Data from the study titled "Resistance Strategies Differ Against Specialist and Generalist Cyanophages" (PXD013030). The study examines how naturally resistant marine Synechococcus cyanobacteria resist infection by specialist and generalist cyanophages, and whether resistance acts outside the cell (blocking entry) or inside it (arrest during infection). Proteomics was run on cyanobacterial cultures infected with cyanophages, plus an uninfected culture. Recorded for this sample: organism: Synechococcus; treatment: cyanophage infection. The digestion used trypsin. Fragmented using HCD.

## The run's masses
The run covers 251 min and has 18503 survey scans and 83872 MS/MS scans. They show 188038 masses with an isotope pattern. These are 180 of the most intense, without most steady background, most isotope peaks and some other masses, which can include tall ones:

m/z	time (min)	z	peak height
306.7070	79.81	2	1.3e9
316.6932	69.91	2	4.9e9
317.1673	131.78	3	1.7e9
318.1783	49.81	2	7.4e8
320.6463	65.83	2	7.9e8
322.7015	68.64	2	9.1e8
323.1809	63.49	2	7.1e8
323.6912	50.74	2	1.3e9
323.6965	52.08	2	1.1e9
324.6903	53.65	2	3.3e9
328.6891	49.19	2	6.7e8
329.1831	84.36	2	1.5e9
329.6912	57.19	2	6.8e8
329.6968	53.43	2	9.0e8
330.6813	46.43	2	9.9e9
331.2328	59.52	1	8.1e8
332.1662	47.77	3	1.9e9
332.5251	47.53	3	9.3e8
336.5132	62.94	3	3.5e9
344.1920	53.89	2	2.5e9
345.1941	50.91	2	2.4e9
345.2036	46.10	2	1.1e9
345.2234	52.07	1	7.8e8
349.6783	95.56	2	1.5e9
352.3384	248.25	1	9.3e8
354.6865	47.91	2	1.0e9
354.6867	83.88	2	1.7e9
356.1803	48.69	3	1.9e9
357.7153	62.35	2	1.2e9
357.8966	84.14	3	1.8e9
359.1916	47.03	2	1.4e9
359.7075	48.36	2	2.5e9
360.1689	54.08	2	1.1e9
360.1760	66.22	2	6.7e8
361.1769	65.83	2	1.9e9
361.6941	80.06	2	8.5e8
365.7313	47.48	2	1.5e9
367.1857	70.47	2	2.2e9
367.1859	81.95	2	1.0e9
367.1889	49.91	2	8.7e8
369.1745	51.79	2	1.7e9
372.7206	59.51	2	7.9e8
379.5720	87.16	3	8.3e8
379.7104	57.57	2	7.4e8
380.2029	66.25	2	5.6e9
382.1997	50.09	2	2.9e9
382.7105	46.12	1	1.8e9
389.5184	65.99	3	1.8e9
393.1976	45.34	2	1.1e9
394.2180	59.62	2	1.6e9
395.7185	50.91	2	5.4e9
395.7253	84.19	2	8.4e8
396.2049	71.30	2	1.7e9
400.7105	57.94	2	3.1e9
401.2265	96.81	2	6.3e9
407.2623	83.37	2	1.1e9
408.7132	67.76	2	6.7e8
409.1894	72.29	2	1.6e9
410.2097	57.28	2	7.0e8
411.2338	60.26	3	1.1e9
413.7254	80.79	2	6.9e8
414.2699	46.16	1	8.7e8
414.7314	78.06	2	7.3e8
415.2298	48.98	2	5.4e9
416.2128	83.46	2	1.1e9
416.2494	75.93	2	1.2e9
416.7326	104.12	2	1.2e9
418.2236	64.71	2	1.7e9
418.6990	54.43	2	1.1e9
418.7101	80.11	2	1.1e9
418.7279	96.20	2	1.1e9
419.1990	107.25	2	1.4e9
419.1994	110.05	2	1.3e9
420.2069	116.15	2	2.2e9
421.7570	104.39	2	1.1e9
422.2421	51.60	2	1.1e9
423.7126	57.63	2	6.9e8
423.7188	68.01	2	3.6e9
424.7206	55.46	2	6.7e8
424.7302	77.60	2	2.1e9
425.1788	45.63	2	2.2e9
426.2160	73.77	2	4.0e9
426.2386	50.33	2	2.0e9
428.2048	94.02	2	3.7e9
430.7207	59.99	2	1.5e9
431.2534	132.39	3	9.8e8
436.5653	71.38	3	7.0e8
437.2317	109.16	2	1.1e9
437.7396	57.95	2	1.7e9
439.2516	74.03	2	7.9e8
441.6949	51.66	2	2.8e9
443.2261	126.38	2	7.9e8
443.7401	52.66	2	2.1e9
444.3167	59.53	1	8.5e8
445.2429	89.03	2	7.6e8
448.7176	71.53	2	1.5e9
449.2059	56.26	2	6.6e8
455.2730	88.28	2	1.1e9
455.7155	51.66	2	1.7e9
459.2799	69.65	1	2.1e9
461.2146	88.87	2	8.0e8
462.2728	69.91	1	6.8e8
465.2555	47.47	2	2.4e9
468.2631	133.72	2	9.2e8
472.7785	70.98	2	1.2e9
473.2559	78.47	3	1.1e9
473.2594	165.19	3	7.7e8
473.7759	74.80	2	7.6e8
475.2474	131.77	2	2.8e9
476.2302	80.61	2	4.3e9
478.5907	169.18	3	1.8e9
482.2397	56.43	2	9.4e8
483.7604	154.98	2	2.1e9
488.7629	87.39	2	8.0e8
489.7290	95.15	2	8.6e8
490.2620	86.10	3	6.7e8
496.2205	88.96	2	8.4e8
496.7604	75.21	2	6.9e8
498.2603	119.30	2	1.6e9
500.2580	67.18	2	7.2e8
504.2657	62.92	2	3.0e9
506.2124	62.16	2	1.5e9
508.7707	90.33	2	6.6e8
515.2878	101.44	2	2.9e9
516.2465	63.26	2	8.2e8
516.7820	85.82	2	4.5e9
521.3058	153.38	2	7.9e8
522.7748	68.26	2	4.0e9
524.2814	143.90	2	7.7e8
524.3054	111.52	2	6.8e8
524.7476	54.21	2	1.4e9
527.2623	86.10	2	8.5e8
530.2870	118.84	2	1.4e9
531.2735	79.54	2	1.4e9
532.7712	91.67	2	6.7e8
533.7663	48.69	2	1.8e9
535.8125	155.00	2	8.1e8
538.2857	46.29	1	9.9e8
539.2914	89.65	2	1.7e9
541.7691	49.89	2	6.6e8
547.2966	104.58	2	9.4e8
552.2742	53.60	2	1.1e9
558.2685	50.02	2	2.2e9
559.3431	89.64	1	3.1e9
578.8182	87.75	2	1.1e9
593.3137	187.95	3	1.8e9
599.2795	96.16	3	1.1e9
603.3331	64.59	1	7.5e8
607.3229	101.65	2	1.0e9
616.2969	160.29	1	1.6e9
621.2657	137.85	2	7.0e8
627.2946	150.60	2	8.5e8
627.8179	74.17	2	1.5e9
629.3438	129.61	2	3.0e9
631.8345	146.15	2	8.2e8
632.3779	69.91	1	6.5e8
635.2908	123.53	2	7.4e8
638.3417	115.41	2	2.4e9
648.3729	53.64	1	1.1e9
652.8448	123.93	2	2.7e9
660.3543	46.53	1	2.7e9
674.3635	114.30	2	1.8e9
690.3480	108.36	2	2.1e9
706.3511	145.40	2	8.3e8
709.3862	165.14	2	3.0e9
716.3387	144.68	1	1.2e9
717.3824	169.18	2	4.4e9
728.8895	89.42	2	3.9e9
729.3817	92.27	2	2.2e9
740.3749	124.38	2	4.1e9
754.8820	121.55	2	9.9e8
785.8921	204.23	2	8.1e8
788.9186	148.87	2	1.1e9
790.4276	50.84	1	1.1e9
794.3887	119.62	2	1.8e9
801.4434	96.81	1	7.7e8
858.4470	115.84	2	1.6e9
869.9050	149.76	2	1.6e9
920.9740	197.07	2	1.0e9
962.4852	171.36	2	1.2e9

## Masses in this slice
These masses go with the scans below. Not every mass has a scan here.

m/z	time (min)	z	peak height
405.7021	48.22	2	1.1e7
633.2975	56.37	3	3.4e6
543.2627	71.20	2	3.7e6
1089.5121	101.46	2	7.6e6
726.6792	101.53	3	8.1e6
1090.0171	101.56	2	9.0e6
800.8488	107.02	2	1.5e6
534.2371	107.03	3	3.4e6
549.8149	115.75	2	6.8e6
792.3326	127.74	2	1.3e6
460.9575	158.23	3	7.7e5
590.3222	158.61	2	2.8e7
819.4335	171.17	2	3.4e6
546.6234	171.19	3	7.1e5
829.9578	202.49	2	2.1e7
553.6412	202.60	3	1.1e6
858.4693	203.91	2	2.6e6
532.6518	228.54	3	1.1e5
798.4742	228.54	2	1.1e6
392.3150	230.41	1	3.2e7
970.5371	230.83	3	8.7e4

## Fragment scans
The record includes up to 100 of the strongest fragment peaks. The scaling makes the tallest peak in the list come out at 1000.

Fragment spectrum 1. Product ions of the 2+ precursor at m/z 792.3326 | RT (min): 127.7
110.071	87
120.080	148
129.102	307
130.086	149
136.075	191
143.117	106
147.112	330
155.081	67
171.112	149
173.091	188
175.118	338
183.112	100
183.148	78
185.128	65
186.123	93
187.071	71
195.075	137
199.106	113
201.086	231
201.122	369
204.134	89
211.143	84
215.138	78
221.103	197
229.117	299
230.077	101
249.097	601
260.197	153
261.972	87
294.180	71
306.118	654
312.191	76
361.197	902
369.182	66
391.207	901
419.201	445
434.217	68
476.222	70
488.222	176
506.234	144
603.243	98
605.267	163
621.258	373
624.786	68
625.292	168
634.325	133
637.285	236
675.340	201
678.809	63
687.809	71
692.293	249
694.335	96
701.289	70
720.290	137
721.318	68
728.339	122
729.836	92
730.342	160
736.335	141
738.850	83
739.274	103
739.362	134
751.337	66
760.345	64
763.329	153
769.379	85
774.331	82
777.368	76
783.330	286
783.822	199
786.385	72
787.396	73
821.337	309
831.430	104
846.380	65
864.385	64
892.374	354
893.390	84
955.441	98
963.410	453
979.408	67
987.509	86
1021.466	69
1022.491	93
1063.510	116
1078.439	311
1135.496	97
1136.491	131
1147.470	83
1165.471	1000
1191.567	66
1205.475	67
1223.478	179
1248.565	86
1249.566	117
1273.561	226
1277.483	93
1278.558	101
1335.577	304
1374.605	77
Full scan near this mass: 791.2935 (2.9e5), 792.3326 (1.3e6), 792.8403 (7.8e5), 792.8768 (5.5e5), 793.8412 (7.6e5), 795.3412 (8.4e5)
Fragment assignments: y1 175.118, y2 361.197, y3 476.222, y4 605.267, y5 720.290, y6 821.337, y7 892.374, y8 963.410, y9 1078.439, y10 1165.471, y11 1278.558, y12 1335.577, b2 249.097, b3 306.118, b4 419.201, b5 506.234, b6 621.258, b7 692.293, b8 763.329, b9 864.385, b10 979.408, b12 1223.478, y10-H2O 1147.470, b5-H2O 488.222, b6-H2O 603.243, b9-H2O 846.380, b12-H2O 1205.475, a2 221.103, a4 391.207, precursor-H2O^2 783.330, precursor-NH3^2 783.822, int. GI-CO 143.117, int. AT-H2O 155.081, int. GI 171.112, int. AT 173.091, int. IS-H2O 183.112, int. DA 187.071, int. IS 201.122, immonium H 110.071
Leading candidate: [Gln->pyro-Glu]-QHGISDAATDEDWR (confidence 0.90)

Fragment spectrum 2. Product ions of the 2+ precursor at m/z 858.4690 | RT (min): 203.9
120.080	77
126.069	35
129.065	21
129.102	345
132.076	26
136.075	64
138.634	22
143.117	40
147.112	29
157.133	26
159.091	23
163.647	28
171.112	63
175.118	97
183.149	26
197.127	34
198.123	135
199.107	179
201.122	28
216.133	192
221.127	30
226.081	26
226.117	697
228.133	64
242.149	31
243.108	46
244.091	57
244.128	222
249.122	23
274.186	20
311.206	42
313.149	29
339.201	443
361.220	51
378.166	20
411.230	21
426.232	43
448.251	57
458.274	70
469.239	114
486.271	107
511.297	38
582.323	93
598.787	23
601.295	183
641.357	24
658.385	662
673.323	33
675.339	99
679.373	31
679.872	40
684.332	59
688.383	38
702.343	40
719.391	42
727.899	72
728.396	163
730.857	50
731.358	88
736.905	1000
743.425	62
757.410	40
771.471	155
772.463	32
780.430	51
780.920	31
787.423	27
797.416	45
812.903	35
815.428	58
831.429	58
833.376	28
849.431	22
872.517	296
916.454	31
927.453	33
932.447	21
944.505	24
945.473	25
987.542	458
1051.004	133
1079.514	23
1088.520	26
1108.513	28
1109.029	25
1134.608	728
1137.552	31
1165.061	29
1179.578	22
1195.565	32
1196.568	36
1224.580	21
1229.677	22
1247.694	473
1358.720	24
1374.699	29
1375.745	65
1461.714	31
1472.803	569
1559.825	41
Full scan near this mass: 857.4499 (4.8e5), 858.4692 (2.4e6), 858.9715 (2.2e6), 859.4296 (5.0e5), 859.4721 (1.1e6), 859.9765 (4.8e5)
Fragment assignments: y1 175.118, y2 274.186, y3 361.220, y4 448.251, y6 658.385, y7 771.471, y8 872.517, y9 987.542, y10 1134.608, y11 1247.694, y12 1375.745, y12^2 688.383, y13 1472.803, y13^2 736.905, y14 1559.825, y14^2 780.430, b2 244.128, b4 469.239, b5 582.323, b8 945.473, y6-NH3 641.357, y11-H2O 1229.677, y12-NH3 1358.720, y12-H2O^2 679.373, y12-NH3^2 679.872, y13-H2O^2 727.899, y13-NH3^2 728.396, b2-H2O 226.117, b8-H2O 927.453, a1 129.102, a2 216.133, int. LS 201.122, int. QL 242.149, int. SPQ 313.149, int. PQL 339.201, int. SPQL 426.232, int. PQLF 486.271, int. PQLFD 601.295, int. PQLFDT 702.343, immonium F 120.080
Leading candidate: [Carbamidomethyl]-VSPQLFDTLPLSSVR (confidence 0.85)

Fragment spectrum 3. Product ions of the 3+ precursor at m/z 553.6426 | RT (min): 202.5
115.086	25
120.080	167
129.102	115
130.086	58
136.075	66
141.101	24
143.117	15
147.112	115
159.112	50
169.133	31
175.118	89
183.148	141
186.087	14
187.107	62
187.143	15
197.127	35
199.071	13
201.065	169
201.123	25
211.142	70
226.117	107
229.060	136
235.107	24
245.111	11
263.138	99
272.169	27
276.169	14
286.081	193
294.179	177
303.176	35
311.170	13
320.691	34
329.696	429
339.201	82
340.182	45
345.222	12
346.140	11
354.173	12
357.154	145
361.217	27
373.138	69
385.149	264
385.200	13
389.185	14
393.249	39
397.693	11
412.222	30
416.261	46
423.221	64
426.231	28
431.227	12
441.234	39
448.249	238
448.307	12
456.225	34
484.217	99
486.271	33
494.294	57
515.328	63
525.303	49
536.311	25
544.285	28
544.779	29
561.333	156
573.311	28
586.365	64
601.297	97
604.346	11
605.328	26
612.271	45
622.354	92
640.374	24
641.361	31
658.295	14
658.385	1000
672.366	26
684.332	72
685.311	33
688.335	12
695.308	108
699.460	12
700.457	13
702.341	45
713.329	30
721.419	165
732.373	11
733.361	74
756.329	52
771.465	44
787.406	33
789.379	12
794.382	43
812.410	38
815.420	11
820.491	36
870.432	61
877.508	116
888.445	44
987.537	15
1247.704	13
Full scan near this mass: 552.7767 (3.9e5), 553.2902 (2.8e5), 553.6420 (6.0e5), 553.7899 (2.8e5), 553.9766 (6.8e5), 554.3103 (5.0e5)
Against scan 2, this peptide measures about 57.02 Da lighter. Recurring here: scan 2's y1, y3, y4, y6, y7, y9 and y11. Shifted by that mass: scan 2's b2 to 187.107, b4 to 412.222, b5 to 525.303, b8 to 888.445.
Fragment assignments: y1 175.118, y3 361.217, y4 448.249, y5 561.333, y6 658.385, y6^2 329.696, y7 771.465, y9 987.537, y11 1247.704, b2 187.107, b4 412.222, b5 525.303, b6 672.366, b7 787.406, b8 888.445, y4-NH3 431.227, y5-H2O^2 272.169, y6-H2O 640.374, y6-NH3 641.361, y6-H2O^2 320.691, b8-H2O 870.432, a2 159.112, int. PQL 339.201, int. SPQL 426.231, int. PQLF 486.271, int. PQLFD 601.297, int. PQLFDT 702.341, immonium F 120.080
Leading candidate: VSPQLFDTLPLSSVR (confidence 0.99)

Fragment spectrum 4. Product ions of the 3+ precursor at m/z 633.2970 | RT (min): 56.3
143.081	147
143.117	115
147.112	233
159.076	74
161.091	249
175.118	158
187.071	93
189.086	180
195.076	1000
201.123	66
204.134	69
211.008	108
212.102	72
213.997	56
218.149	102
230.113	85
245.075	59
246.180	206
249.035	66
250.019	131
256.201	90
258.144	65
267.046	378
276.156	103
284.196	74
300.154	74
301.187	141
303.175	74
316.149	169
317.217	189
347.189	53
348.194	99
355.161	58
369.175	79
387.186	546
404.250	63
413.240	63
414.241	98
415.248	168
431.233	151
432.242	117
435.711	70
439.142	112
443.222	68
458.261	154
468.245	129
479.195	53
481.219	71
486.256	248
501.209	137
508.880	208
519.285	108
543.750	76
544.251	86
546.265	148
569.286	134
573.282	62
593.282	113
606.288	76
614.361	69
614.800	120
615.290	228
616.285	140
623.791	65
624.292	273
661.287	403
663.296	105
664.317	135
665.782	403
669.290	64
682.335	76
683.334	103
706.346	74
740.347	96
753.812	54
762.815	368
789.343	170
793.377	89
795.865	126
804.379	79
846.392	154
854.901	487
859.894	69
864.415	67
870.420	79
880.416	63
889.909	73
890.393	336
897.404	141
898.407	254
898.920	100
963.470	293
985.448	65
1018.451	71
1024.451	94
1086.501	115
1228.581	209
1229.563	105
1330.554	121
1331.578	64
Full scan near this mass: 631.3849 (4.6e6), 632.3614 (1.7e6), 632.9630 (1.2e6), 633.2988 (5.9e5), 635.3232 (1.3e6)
Fragment assignments: y1 175.118, y2 303.175, y3 431.233, y4 546.265, y5 661.287, y6 789.343, y7 890.393, y8 1018.451, y10 1228.581, y10^2 614.800, y11^2 683.334, y12^2 740.347, y13^2 804.379, y14^2 854.901, y15^2 898.407, b2 189.086, b6 669.290, y8-NH3^2 501.209, y10-NH3^2 606.288, y13-NH3^2 795.865, y14-NH3^2 846.392, y15-NH3^2 889.909, a2 161.091
Leading candidate: TSTQNHPLQTQDDQQR via the M+1 peak (confidence 0.99)

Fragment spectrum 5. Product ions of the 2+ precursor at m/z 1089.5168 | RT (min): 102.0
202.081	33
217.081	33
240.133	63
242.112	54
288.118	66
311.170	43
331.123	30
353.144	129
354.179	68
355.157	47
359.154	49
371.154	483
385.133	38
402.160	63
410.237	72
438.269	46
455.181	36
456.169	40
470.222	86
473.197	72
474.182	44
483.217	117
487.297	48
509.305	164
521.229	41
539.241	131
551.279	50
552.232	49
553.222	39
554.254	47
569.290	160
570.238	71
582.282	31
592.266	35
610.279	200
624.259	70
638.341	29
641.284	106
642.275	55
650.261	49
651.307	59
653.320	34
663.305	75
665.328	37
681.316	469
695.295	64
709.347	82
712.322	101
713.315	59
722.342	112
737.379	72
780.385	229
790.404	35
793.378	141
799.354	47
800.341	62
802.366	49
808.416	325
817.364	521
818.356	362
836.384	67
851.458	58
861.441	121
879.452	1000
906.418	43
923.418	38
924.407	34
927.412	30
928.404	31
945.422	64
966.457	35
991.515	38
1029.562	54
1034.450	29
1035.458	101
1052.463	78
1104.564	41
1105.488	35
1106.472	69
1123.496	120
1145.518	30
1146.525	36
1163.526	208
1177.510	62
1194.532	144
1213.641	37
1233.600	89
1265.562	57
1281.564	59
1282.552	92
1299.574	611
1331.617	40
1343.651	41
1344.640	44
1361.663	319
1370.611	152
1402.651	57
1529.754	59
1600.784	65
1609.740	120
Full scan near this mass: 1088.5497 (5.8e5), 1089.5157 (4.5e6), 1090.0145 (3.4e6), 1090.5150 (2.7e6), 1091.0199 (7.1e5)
Fragment assignments: y9 817.364, y10 945.422, y13 1299.574, y14 1370.611, y17 1609.740, b6 569.290, b8 737.379, b9 808.416, b10 879.452, b12 1104.564, b13 1233.600, b14 1361.663, b16 1529.754, b17 1600.784, y4-H2O 359.154, y9-H2O 799.354, y9-NH3 800.341, y10-H2O 927.412, y10-NH3 928.404, y13-H2O 1281.564, y13-NH3 1282.552, b6-H2O 551.279, b9-H2O 790.404, b10-H2O 861.441, b14-H2O 1343.651, b14-NH3 1344.640, a10 851.458, int. NS 202.081, int. SE 217.081, int. PAA 240.133, int. PGS 242.112, int. SEA 288.118, int. PAAA 311.170, int. NSE 331.123, int. PQE 355.157, int. PGSE 371.154, int. ANSE 402.160, int. PQEQ 483.217, int. PGSEPA 539.241, int. PQEQPA 651.307
Leading candidate: VVPGSEPAAAPQEQPAANSEAAS (confidence 0.90)

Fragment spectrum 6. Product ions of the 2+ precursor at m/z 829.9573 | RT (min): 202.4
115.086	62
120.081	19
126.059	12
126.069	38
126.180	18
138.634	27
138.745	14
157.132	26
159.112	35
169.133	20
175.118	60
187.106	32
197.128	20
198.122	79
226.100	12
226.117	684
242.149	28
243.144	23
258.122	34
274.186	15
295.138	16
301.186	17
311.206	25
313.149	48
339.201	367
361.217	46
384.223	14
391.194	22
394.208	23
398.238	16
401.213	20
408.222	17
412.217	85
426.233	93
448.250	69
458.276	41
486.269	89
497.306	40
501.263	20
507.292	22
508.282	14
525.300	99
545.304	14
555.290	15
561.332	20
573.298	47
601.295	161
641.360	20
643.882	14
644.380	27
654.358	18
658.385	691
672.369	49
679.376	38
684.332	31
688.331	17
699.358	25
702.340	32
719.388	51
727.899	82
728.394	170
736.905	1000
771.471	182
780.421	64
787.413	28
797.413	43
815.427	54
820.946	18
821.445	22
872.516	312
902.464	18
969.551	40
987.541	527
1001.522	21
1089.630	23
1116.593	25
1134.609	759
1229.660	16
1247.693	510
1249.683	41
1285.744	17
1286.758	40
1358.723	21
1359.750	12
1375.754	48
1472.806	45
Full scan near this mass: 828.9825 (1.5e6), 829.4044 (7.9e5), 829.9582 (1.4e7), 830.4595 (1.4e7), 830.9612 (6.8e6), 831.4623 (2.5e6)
The same neutral mass as scan 3, at another charge and at about the same time. Shared peaks include scan 3's y1, y3, y4, y5, y6, y7, y9 and y11.
Fragment assignments: y1 175.118, y2 274.186, y3 361.217, y4 448.250, y5 561.332, y6 658.385, y7 771.471, y8 872.516, y9 987.541, y10 1134.609, y11 1247.693, y12 1375.754, y13 1472.806, y13^2 736.905, y14^2 780.421, b2 187.106, b4 412.217, b5 525.300, b6 672.369, b9 1001.522, y6-NH3 641.360, y10-H2O 1116.593, y12-NH3 1358.723, y12-H2O^2 679.376, y13-H2O^2 727.899, y13-NH3^2 728.394, b4-H2O 394.208, b5-H2O 507.292, b6-H2O 654.358, a2 159.112, a4 384.223, a5 497.306, precursor-H2O^2 820.946, precursor-NH3^2 821.445, int. PQ-CO 198.122, int. PQ 226.117, int. QL 242.149, int. SPQ-H2O 295.138, int. SPQ 313.149, int. PQL 339.201, int. SPQL 426.233, int. PQLF 486.269, int. PQLFD 601.295, int. PQLFDT 702.340, immonium F 120.081
Leading candidate: VSPQLFDTLPLSSVR (confidence 0.99)

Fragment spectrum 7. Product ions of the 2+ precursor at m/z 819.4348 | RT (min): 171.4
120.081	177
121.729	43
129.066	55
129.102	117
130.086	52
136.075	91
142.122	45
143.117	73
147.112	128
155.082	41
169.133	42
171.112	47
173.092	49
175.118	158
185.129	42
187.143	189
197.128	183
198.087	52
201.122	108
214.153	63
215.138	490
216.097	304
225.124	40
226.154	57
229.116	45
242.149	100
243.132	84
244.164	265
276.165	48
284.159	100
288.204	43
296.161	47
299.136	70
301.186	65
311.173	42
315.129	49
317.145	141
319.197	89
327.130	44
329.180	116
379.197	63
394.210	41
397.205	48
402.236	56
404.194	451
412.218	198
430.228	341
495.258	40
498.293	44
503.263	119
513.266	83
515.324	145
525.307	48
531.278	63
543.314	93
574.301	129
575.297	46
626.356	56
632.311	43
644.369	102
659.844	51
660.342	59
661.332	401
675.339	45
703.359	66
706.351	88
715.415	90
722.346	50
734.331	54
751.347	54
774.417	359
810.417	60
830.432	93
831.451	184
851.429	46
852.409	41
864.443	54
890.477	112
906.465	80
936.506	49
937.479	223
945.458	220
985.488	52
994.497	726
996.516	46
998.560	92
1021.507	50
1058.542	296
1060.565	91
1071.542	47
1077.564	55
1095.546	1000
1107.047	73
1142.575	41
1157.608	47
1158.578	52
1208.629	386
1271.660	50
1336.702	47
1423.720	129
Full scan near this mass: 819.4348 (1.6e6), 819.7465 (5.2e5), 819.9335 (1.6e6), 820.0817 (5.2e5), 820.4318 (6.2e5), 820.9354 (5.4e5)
Fragment assignments: y1 147.112, y2 244.164, y3 404.194, y4 503.263, y5 574.301, y6 661.332, y7 774.417, y8 937.479, y9 994.497, y10 1095.546, y11 1208.629, y13 1423.720, b2 215.138, b4 430.228, b5 543.314, b8 864.443, y1-H2O 129.102, y1-NH3 130.086, y2-H2O 226.154, y7-NH3^2 379.197, y12-H2O^2 659.844, y13-H2O^2 703.359, b2-H2O 197.128, b3-H2O 284.159, b4-H2O 412.218, b5-H2O 525.307, a2 187.143, a4 402.236, precursor-H2O^2 810.417, int. AV-CO 143.117, int. AV 171.112, int. SQ-H2O 198.087, int. IS 201.122, int. QL-CO 214.153, int. SQ 216.097, int. QL 242.149, int. TSQ-H2O 299.136, int. SQL-H2O 311.173, int. TSQ 317.145, int. SQL 329.180, immonium Y 136.075, y12-H2O^2 M+1 660.342
Leading candidate: ITSQLTGYISAVC[Carbamidomethyl]PK (confidence 0.99)

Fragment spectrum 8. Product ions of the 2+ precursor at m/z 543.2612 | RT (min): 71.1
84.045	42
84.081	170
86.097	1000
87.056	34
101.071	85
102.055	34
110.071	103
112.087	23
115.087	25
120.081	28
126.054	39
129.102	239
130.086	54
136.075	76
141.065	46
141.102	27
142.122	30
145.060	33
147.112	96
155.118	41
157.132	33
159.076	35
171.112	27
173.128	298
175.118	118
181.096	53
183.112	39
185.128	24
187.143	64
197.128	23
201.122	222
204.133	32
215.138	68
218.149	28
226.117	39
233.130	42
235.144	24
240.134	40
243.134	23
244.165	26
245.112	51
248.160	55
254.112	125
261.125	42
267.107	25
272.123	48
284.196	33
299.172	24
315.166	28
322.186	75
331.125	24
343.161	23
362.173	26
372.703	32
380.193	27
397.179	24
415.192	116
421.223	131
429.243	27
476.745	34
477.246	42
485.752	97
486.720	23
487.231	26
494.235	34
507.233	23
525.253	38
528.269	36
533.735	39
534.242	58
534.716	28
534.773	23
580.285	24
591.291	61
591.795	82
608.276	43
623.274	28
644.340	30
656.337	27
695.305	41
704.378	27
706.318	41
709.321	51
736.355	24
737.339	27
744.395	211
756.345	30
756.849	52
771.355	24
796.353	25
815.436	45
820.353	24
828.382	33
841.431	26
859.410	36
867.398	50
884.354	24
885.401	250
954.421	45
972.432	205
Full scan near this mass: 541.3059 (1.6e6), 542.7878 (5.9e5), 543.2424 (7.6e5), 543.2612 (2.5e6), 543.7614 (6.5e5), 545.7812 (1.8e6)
Fragment assignments: y4 415.192, y5 528.269, y6 656.337, y7 771.355, y8 828.382, y9 885.401, y10 972.432, y10^2 486.720, b2 201.122, b4 315.166, y1-H2O 102.055, y2-H2O 159.076, y4-H2O 397.179, y9-H2O 867.398, y10-H2O 954.421, b2-H2O 183.112, b3-H2O 240.134, a2 173.128, int. SG 145.060, int. DQLH 494.235, immonium Q-NH3 84.045, immonium L/I 86.097, immonium Q 101.071, immonium H 110.071
Leading candidate: LSGGDQLHTGT (confidence 0.99)

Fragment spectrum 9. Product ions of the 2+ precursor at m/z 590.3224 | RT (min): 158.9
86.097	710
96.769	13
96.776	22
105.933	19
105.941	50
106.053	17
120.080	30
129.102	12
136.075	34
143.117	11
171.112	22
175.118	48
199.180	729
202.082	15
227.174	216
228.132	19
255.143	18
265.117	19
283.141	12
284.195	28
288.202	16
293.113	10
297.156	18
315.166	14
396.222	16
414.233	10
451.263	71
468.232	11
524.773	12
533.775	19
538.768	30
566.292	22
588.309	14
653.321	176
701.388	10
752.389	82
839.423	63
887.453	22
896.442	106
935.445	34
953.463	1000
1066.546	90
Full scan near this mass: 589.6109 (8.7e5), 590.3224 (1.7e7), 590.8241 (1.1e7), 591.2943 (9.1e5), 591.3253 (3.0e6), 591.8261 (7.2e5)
Fragment assignments: y1 175.118, y2 288.202, y3 451.263, y4 566.292, y5 653.321, y6 752.389, y7 839.423, y8 896.442, y9 953.463, y10 1066.546, y10^2 533.775, b2 227.174, b3 284.195, y9-H2O 935.445, y9-H2O^2 468.232, y10-H2O^2 524.773, a2 199.180, int. LG-CO 143.117, int. LG 171.112, int. GGS 202.082, int. LGG 228.132, int. LGGS 315.166, immonium L/I 86.097, immonium Y 136.075
Leading candidate: LLGGSVSDYIR (confidence 0.99)

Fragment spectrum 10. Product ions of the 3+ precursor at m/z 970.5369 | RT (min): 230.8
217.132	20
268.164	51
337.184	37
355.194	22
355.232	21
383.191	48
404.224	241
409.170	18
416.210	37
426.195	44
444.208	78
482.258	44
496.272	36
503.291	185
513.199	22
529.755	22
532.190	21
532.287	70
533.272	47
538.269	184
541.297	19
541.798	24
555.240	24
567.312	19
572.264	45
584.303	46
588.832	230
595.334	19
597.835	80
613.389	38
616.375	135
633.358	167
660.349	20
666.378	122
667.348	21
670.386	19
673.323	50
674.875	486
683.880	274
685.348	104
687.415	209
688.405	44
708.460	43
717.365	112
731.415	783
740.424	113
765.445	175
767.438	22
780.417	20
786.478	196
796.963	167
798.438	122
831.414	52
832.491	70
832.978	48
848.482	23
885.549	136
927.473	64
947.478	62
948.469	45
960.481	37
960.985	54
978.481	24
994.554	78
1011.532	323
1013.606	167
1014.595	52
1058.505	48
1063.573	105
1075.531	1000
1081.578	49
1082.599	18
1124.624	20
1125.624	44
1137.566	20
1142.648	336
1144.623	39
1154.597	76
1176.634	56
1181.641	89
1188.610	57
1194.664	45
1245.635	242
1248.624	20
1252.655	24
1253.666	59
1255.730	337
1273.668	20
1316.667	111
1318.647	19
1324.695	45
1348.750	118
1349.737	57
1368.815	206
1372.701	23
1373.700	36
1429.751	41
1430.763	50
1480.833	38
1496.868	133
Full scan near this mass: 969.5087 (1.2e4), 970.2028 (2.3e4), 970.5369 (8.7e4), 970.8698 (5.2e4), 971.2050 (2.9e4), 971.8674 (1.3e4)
Fragment assignments: y6 660.349, y7 717.365, y8 831.414, y8^2 416.210, y9 978.481, y10 1075.531, y10^2 538.269, y11 1188.610, y12 1245.635, y13 1316.667, y14 1429.751, b3 268.164, b4 383.191, b5 482.258, b6 595.334, b7 666.378, b8 765.445, b11 994.554, b12 1081.578, b13 1194.664, y10-CH4SO 1011.532, y10-NH3 1058.505, y10-NH3^2 529.755, y12-CH4SO 1181.641, b9-H2O 848.482, b12-H2O 1063.573, b15-H2O 1348.750, a4 355.194, int. LLAG 355.232, int. PADVL 496.272, int. PADVLA 567.312, y14 M+1 1430.763
Leading candidate: VPADVLAVTGASIATLLAGIPFNGPM[Oxidation]AAVR via the M+1 peak (confidence 0.95)

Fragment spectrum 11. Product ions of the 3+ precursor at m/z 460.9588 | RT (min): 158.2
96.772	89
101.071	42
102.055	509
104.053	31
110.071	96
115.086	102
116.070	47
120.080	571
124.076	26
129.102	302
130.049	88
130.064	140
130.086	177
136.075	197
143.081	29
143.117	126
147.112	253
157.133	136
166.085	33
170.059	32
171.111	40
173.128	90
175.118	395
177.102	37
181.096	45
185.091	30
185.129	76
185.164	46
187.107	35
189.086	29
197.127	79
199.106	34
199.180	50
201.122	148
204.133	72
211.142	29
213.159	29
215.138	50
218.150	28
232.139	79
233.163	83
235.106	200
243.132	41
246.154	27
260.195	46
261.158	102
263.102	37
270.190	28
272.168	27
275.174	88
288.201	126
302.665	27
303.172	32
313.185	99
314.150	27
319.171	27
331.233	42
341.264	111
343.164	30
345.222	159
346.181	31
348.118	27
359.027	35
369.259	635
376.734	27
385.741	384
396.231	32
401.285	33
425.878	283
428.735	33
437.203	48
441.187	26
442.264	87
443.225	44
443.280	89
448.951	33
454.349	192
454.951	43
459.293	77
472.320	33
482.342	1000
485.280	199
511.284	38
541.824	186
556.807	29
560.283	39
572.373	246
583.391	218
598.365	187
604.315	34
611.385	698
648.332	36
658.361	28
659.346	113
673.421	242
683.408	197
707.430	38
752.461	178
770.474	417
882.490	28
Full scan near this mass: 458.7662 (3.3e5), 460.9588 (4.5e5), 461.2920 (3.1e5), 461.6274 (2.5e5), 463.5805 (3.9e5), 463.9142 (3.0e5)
Fragment assignments: y1 147.112, y2 260.195, y3 331.233, y4 459.293, y5 572.373, y6 673.421, y7 770.474, y7^2 385.741, b2 270.190, b3 369.259, b4 482.342, b5 611.385, y1-H2O 129.102, y1-NH3 130.086, y4-NH3 442.264, y7-H2O 752.461, y7-H2O^2 376.734, y8-NH3 882.490, b4-NH3^2 233.163, a3 341.264, a4 454.349, a5 583.391, precursor-H2O^3 454.951, int. LQA 313.185, int. PTLQA 511.284, immonium Q 101.071, immonium E 102.055
Leading candidate: RLVLEPTLQALK (confidence 0.99)

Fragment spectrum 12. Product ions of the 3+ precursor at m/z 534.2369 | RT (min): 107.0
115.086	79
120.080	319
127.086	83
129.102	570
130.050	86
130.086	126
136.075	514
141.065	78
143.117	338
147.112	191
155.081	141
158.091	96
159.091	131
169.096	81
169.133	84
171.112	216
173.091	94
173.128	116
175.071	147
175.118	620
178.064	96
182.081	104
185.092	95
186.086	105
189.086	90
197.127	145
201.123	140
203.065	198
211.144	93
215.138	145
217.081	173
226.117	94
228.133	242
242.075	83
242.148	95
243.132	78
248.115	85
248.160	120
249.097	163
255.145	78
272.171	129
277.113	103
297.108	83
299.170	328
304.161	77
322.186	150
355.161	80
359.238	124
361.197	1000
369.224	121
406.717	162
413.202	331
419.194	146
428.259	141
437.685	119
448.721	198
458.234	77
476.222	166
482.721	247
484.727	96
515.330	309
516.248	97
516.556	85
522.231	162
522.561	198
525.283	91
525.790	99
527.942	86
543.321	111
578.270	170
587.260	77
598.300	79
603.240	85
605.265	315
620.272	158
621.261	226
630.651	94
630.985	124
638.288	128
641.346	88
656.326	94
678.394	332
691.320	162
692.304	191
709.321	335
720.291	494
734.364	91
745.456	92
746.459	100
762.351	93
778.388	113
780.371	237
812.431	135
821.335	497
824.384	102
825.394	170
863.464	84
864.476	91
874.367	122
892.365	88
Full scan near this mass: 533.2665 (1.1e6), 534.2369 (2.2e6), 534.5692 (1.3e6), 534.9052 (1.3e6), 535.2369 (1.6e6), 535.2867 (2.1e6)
Compared with scan 1, the neutral mass is about 17.04 Da heavier. Recurring here: that scan's y1, y2, y3, y4, y5, y6 and y7. Moved by the same mass: scan 1's b6 to 638.288, b7 to 709.321.
Fragment assignments: y1 175.118, y2 361.197, y3 476.222, y4 605.265, y5 720.291, y6 821.335, y7 892.365, b6 638.288, b7 709.321, b7^2 355.161, y1-NH3 158.091, y4-H2O 587.260, y7-H2O 874.367, y7-H2O^2 437.685, b2-H2O 248.115, b2-NH3 249.097, b6-H2O 620.272, b6-NH3 621.261, b7-H2O 691.320, b7-NH3 692.304, b8-H2O 762.351, immonium W 159.091
Leading candidate: QHGISDAATDEDWR (confidence 0.99)

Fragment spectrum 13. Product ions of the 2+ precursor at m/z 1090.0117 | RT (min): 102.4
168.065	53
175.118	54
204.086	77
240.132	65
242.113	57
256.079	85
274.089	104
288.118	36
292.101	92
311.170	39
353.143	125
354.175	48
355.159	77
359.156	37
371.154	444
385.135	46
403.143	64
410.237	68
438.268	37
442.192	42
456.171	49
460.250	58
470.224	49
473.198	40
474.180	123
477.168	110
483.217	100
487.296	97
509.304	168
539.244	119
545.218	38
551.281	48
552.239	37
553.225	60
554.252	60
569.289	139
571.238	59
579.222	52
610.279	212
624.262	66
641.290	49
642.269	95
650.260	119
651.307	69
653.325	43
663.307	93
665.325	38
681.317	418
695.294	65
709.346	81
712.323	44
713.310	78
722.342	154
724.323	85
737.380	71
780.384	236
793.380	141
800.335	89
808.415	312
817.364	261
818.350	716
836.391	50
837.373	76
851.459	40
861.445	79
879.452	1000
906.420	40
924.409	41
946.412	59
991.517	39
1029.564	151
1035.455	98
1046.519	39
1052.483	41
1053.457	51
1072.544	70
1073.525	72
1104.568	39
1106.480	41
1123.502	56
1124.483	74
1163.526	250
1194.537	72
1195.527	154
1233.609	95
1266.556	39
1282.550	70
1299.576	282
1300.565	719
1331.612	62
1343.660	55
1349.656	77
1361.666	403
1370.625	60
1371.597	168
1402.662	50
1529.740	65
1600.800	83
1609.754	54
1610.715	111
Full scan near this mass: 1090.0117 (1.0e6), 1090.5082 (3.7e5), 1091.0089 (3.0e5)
Relative to scan 5, the neutral mass is about 0.99 Da heavier. Recurring here: that scan's b8, b9, b10, b12, b13, b14, b16 and b17. Shifted by that mass: scan 5's y9 to 818.350, y10 to 946.412, y13 to 1300.565, y14 to 1371.597, y17 to 1610.715.
Fragment assignments: y6 579.222, y7 650.260, y9 818.350, y10 946.412, y13 1300.565, y14 1371.597, y17 1610.715, b6 569.289, b8 737.380, b9 808.415, b10 879.452, b12 1104.568, b13 1233.609, b14 1361.666, b16 1529.740, b17 1600.800, y4-H2O 359.156, y9-H2O 800.335, y13-H2O 1282.550, b6-H2O 551.281, b10-H2O 861.445, b14-H2O 1343.660, a10 851.459, int. PAA 240.132, int. PGS 242.113, int. SEA 288.118, int. PAAA 311.170, int. PQE 355.159, int. PGSE 371.154, int. AN[Deamidated]SE 403.143, int. PAAN[Deamidated]S 442.192, int. PQEQ 483.217, int. PGSEPA 539.244, int. PAAN[Deamidated]SE 571.238, int. PQEQPA 651.307
Leading candidate: VVPGSEPAAAPQEQPAAN[Deamidated]SEAAS (confidence 0.85)

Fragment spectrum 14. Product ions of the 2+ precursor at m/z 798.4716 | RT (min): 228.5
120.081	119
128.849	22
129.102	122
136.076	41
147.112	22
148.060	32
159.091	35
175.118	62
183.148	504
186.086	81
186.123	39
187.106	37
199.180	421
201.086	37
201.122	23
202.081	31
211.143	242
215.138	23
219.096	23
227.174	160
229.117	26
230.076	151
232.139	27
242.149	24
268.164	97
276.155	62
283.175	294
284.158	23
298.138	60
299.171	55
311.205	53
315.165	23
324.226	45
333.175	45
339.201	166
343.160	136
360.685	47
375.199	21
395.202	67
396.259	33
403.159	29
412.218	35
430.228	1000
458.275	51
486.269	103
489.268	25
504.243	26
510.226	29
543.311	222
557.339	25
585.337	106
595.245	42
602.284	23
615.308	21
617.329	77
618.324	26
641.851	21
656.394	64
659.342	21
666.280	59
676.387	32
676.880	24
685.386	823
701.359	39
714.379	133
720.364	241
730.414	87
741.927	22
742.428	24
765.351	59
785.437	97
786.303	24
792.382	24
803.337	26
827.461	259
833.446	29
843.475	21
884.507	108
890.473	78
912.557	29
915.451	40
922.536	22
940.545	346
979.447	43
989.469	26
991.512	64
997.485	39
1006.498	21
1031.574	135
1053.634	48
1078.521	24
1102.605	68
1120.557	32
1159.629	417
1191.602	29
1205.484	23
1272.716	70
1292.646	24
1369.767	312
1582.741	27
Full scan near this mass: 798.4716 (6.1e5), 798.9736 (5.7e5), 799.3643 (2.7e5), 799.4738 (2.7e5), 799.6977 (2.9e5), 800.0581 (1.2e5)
Fragment assignments: y1 148.060, y2 276.155, y3 333.175, y4 430.228, y5 543.311, y6 656.394, y7 785.437, y8 884.507, y9 1031.574, y10 1102.605, y11 1159.629, y12 1272.716, y13 1369.767, y13^2 685.386, y14^2 741.927, b2 227.174, b3 324.226, b9 940.545, b10 1053.634, y3-H2O 315.165, y4-H2O 412.218, y13-H2O^2 676.387, b9-H2O 922.536, a2 199.180, a9 912.557, int. IP-CO 183.148, int. GK 186.123, int. VE-CO 201.122, int. IP 211.143, int. VE 229.117, int. IGA 242.149, int. PIG 268.164, int. PGK 283.175, int. PIGA 339.201, int. GAFV 375.199, int. LPGK 396.259, int. PIGAF 486.269, int. FVEI 489.268, int. PIGAFV 585.337, immonium F 120.081, y14^2 M+1 742.428
Leading candidate: IIPIGAFVEILPGKE (confidence 0.99)

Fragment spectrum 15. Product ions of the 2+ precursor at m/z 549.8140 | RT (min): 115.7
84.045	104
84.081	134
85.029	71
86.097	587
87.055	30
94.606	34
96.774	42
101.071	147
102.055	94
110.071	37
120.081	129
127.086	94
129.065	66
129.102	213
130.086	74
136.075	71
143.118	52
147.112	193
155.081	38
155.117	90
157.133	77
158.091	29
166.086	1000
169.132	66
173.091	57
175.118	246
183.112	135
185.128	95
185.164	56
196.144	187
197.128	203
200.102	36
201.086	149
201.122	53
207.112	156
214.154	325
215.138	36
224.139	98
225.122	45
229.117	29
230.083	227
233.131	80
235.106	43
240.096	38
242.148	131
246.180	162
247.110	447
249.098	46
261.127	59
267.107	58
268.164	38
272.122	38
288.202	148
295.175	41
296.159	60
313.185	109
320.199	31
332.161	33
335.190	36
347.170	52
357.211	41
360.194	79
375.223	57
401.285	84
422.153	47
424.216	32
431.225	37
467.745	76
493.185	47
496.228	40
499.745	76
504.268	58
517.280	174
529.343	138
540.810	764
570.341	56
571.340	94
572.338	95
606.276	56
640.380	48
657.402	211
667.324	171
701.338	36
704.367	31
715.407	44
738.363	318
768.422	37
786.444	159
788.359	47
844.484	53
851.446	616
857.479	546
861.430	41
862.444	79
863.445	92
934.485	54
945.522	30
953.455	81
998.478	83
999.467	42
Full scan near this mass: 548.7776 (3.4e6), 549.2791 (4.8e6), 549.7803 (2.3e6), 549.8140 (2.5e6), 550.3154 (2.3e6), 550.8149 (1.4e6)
Fragment assignments: y1 175.118, y2 288.202, y3 401.285, y4 529.343, y5 657.402, y6 786.444, y7 857.479, b2 242.148, b3 313.185, y1-NH3 158.091, y5-NH3 640.380, b2-H2O 224.139, b2-NH3 225.122, b3-H2O 295.175, b3-NH3 296.159, b4-H2O 424.216, a1 101.071, a2 214.154, precursor-H2O^2 540.810, immonium E-H2O 84.045, immonium L/I 86.097, immonium E 102.055
Leading candidate: QIAEQQLLR (confidence 0.99)

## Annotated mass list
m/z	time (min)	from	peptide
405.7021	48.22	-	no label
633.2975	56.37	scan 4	TSTQNHPLQTQDDQQR via the M+1 peak
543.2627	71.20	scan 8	LSGGDQLHTGT
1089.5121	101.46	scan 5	VVPGSEPAAAPQEQPAANSEAAS
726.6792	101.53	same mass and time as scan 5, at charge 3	VVPGSEPAAAPQEQPAANSEAAS
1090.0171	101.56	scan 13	VVPGSEPAAAPQEQPAAN[Deamidated]SEAAS
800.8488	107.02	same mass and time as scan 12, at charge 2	QHGISDAATDEDWR
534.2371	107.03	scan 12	QHGISDAATDEDWR
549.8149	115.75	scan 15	QIAEQQLLR
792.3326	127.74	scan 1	[Gln->pyro-Glu]-QHGISDAATDEDWR
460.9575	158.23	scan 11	RLVLEPTLQALK
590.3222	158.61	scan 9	LLGGSVSDYIR
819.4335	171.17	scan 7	ITSQLTGYISAVC[Carbamidomethyl]PK
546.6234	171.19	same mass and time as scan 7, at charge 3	ITSQLTGYISAVC[Carbamidomethyl]PK
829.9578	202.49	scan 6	VSPQLFDTLPLSSVR
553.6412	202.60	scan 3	VSPQLFDTLPLSSVR
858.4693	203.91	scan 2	[Carbamidomethyl]-VSPQLFDTLPLSSVR
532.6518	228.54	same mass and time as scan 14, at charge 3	IIPIGAFVEILPGKE
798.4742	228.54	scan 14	IIPIGAFVEILPGKE
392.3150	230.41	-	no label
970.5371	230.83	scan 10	VPADVLAVTGASIATLLAGIPFNGPM[Oxidation]AAVR via the M+1 peak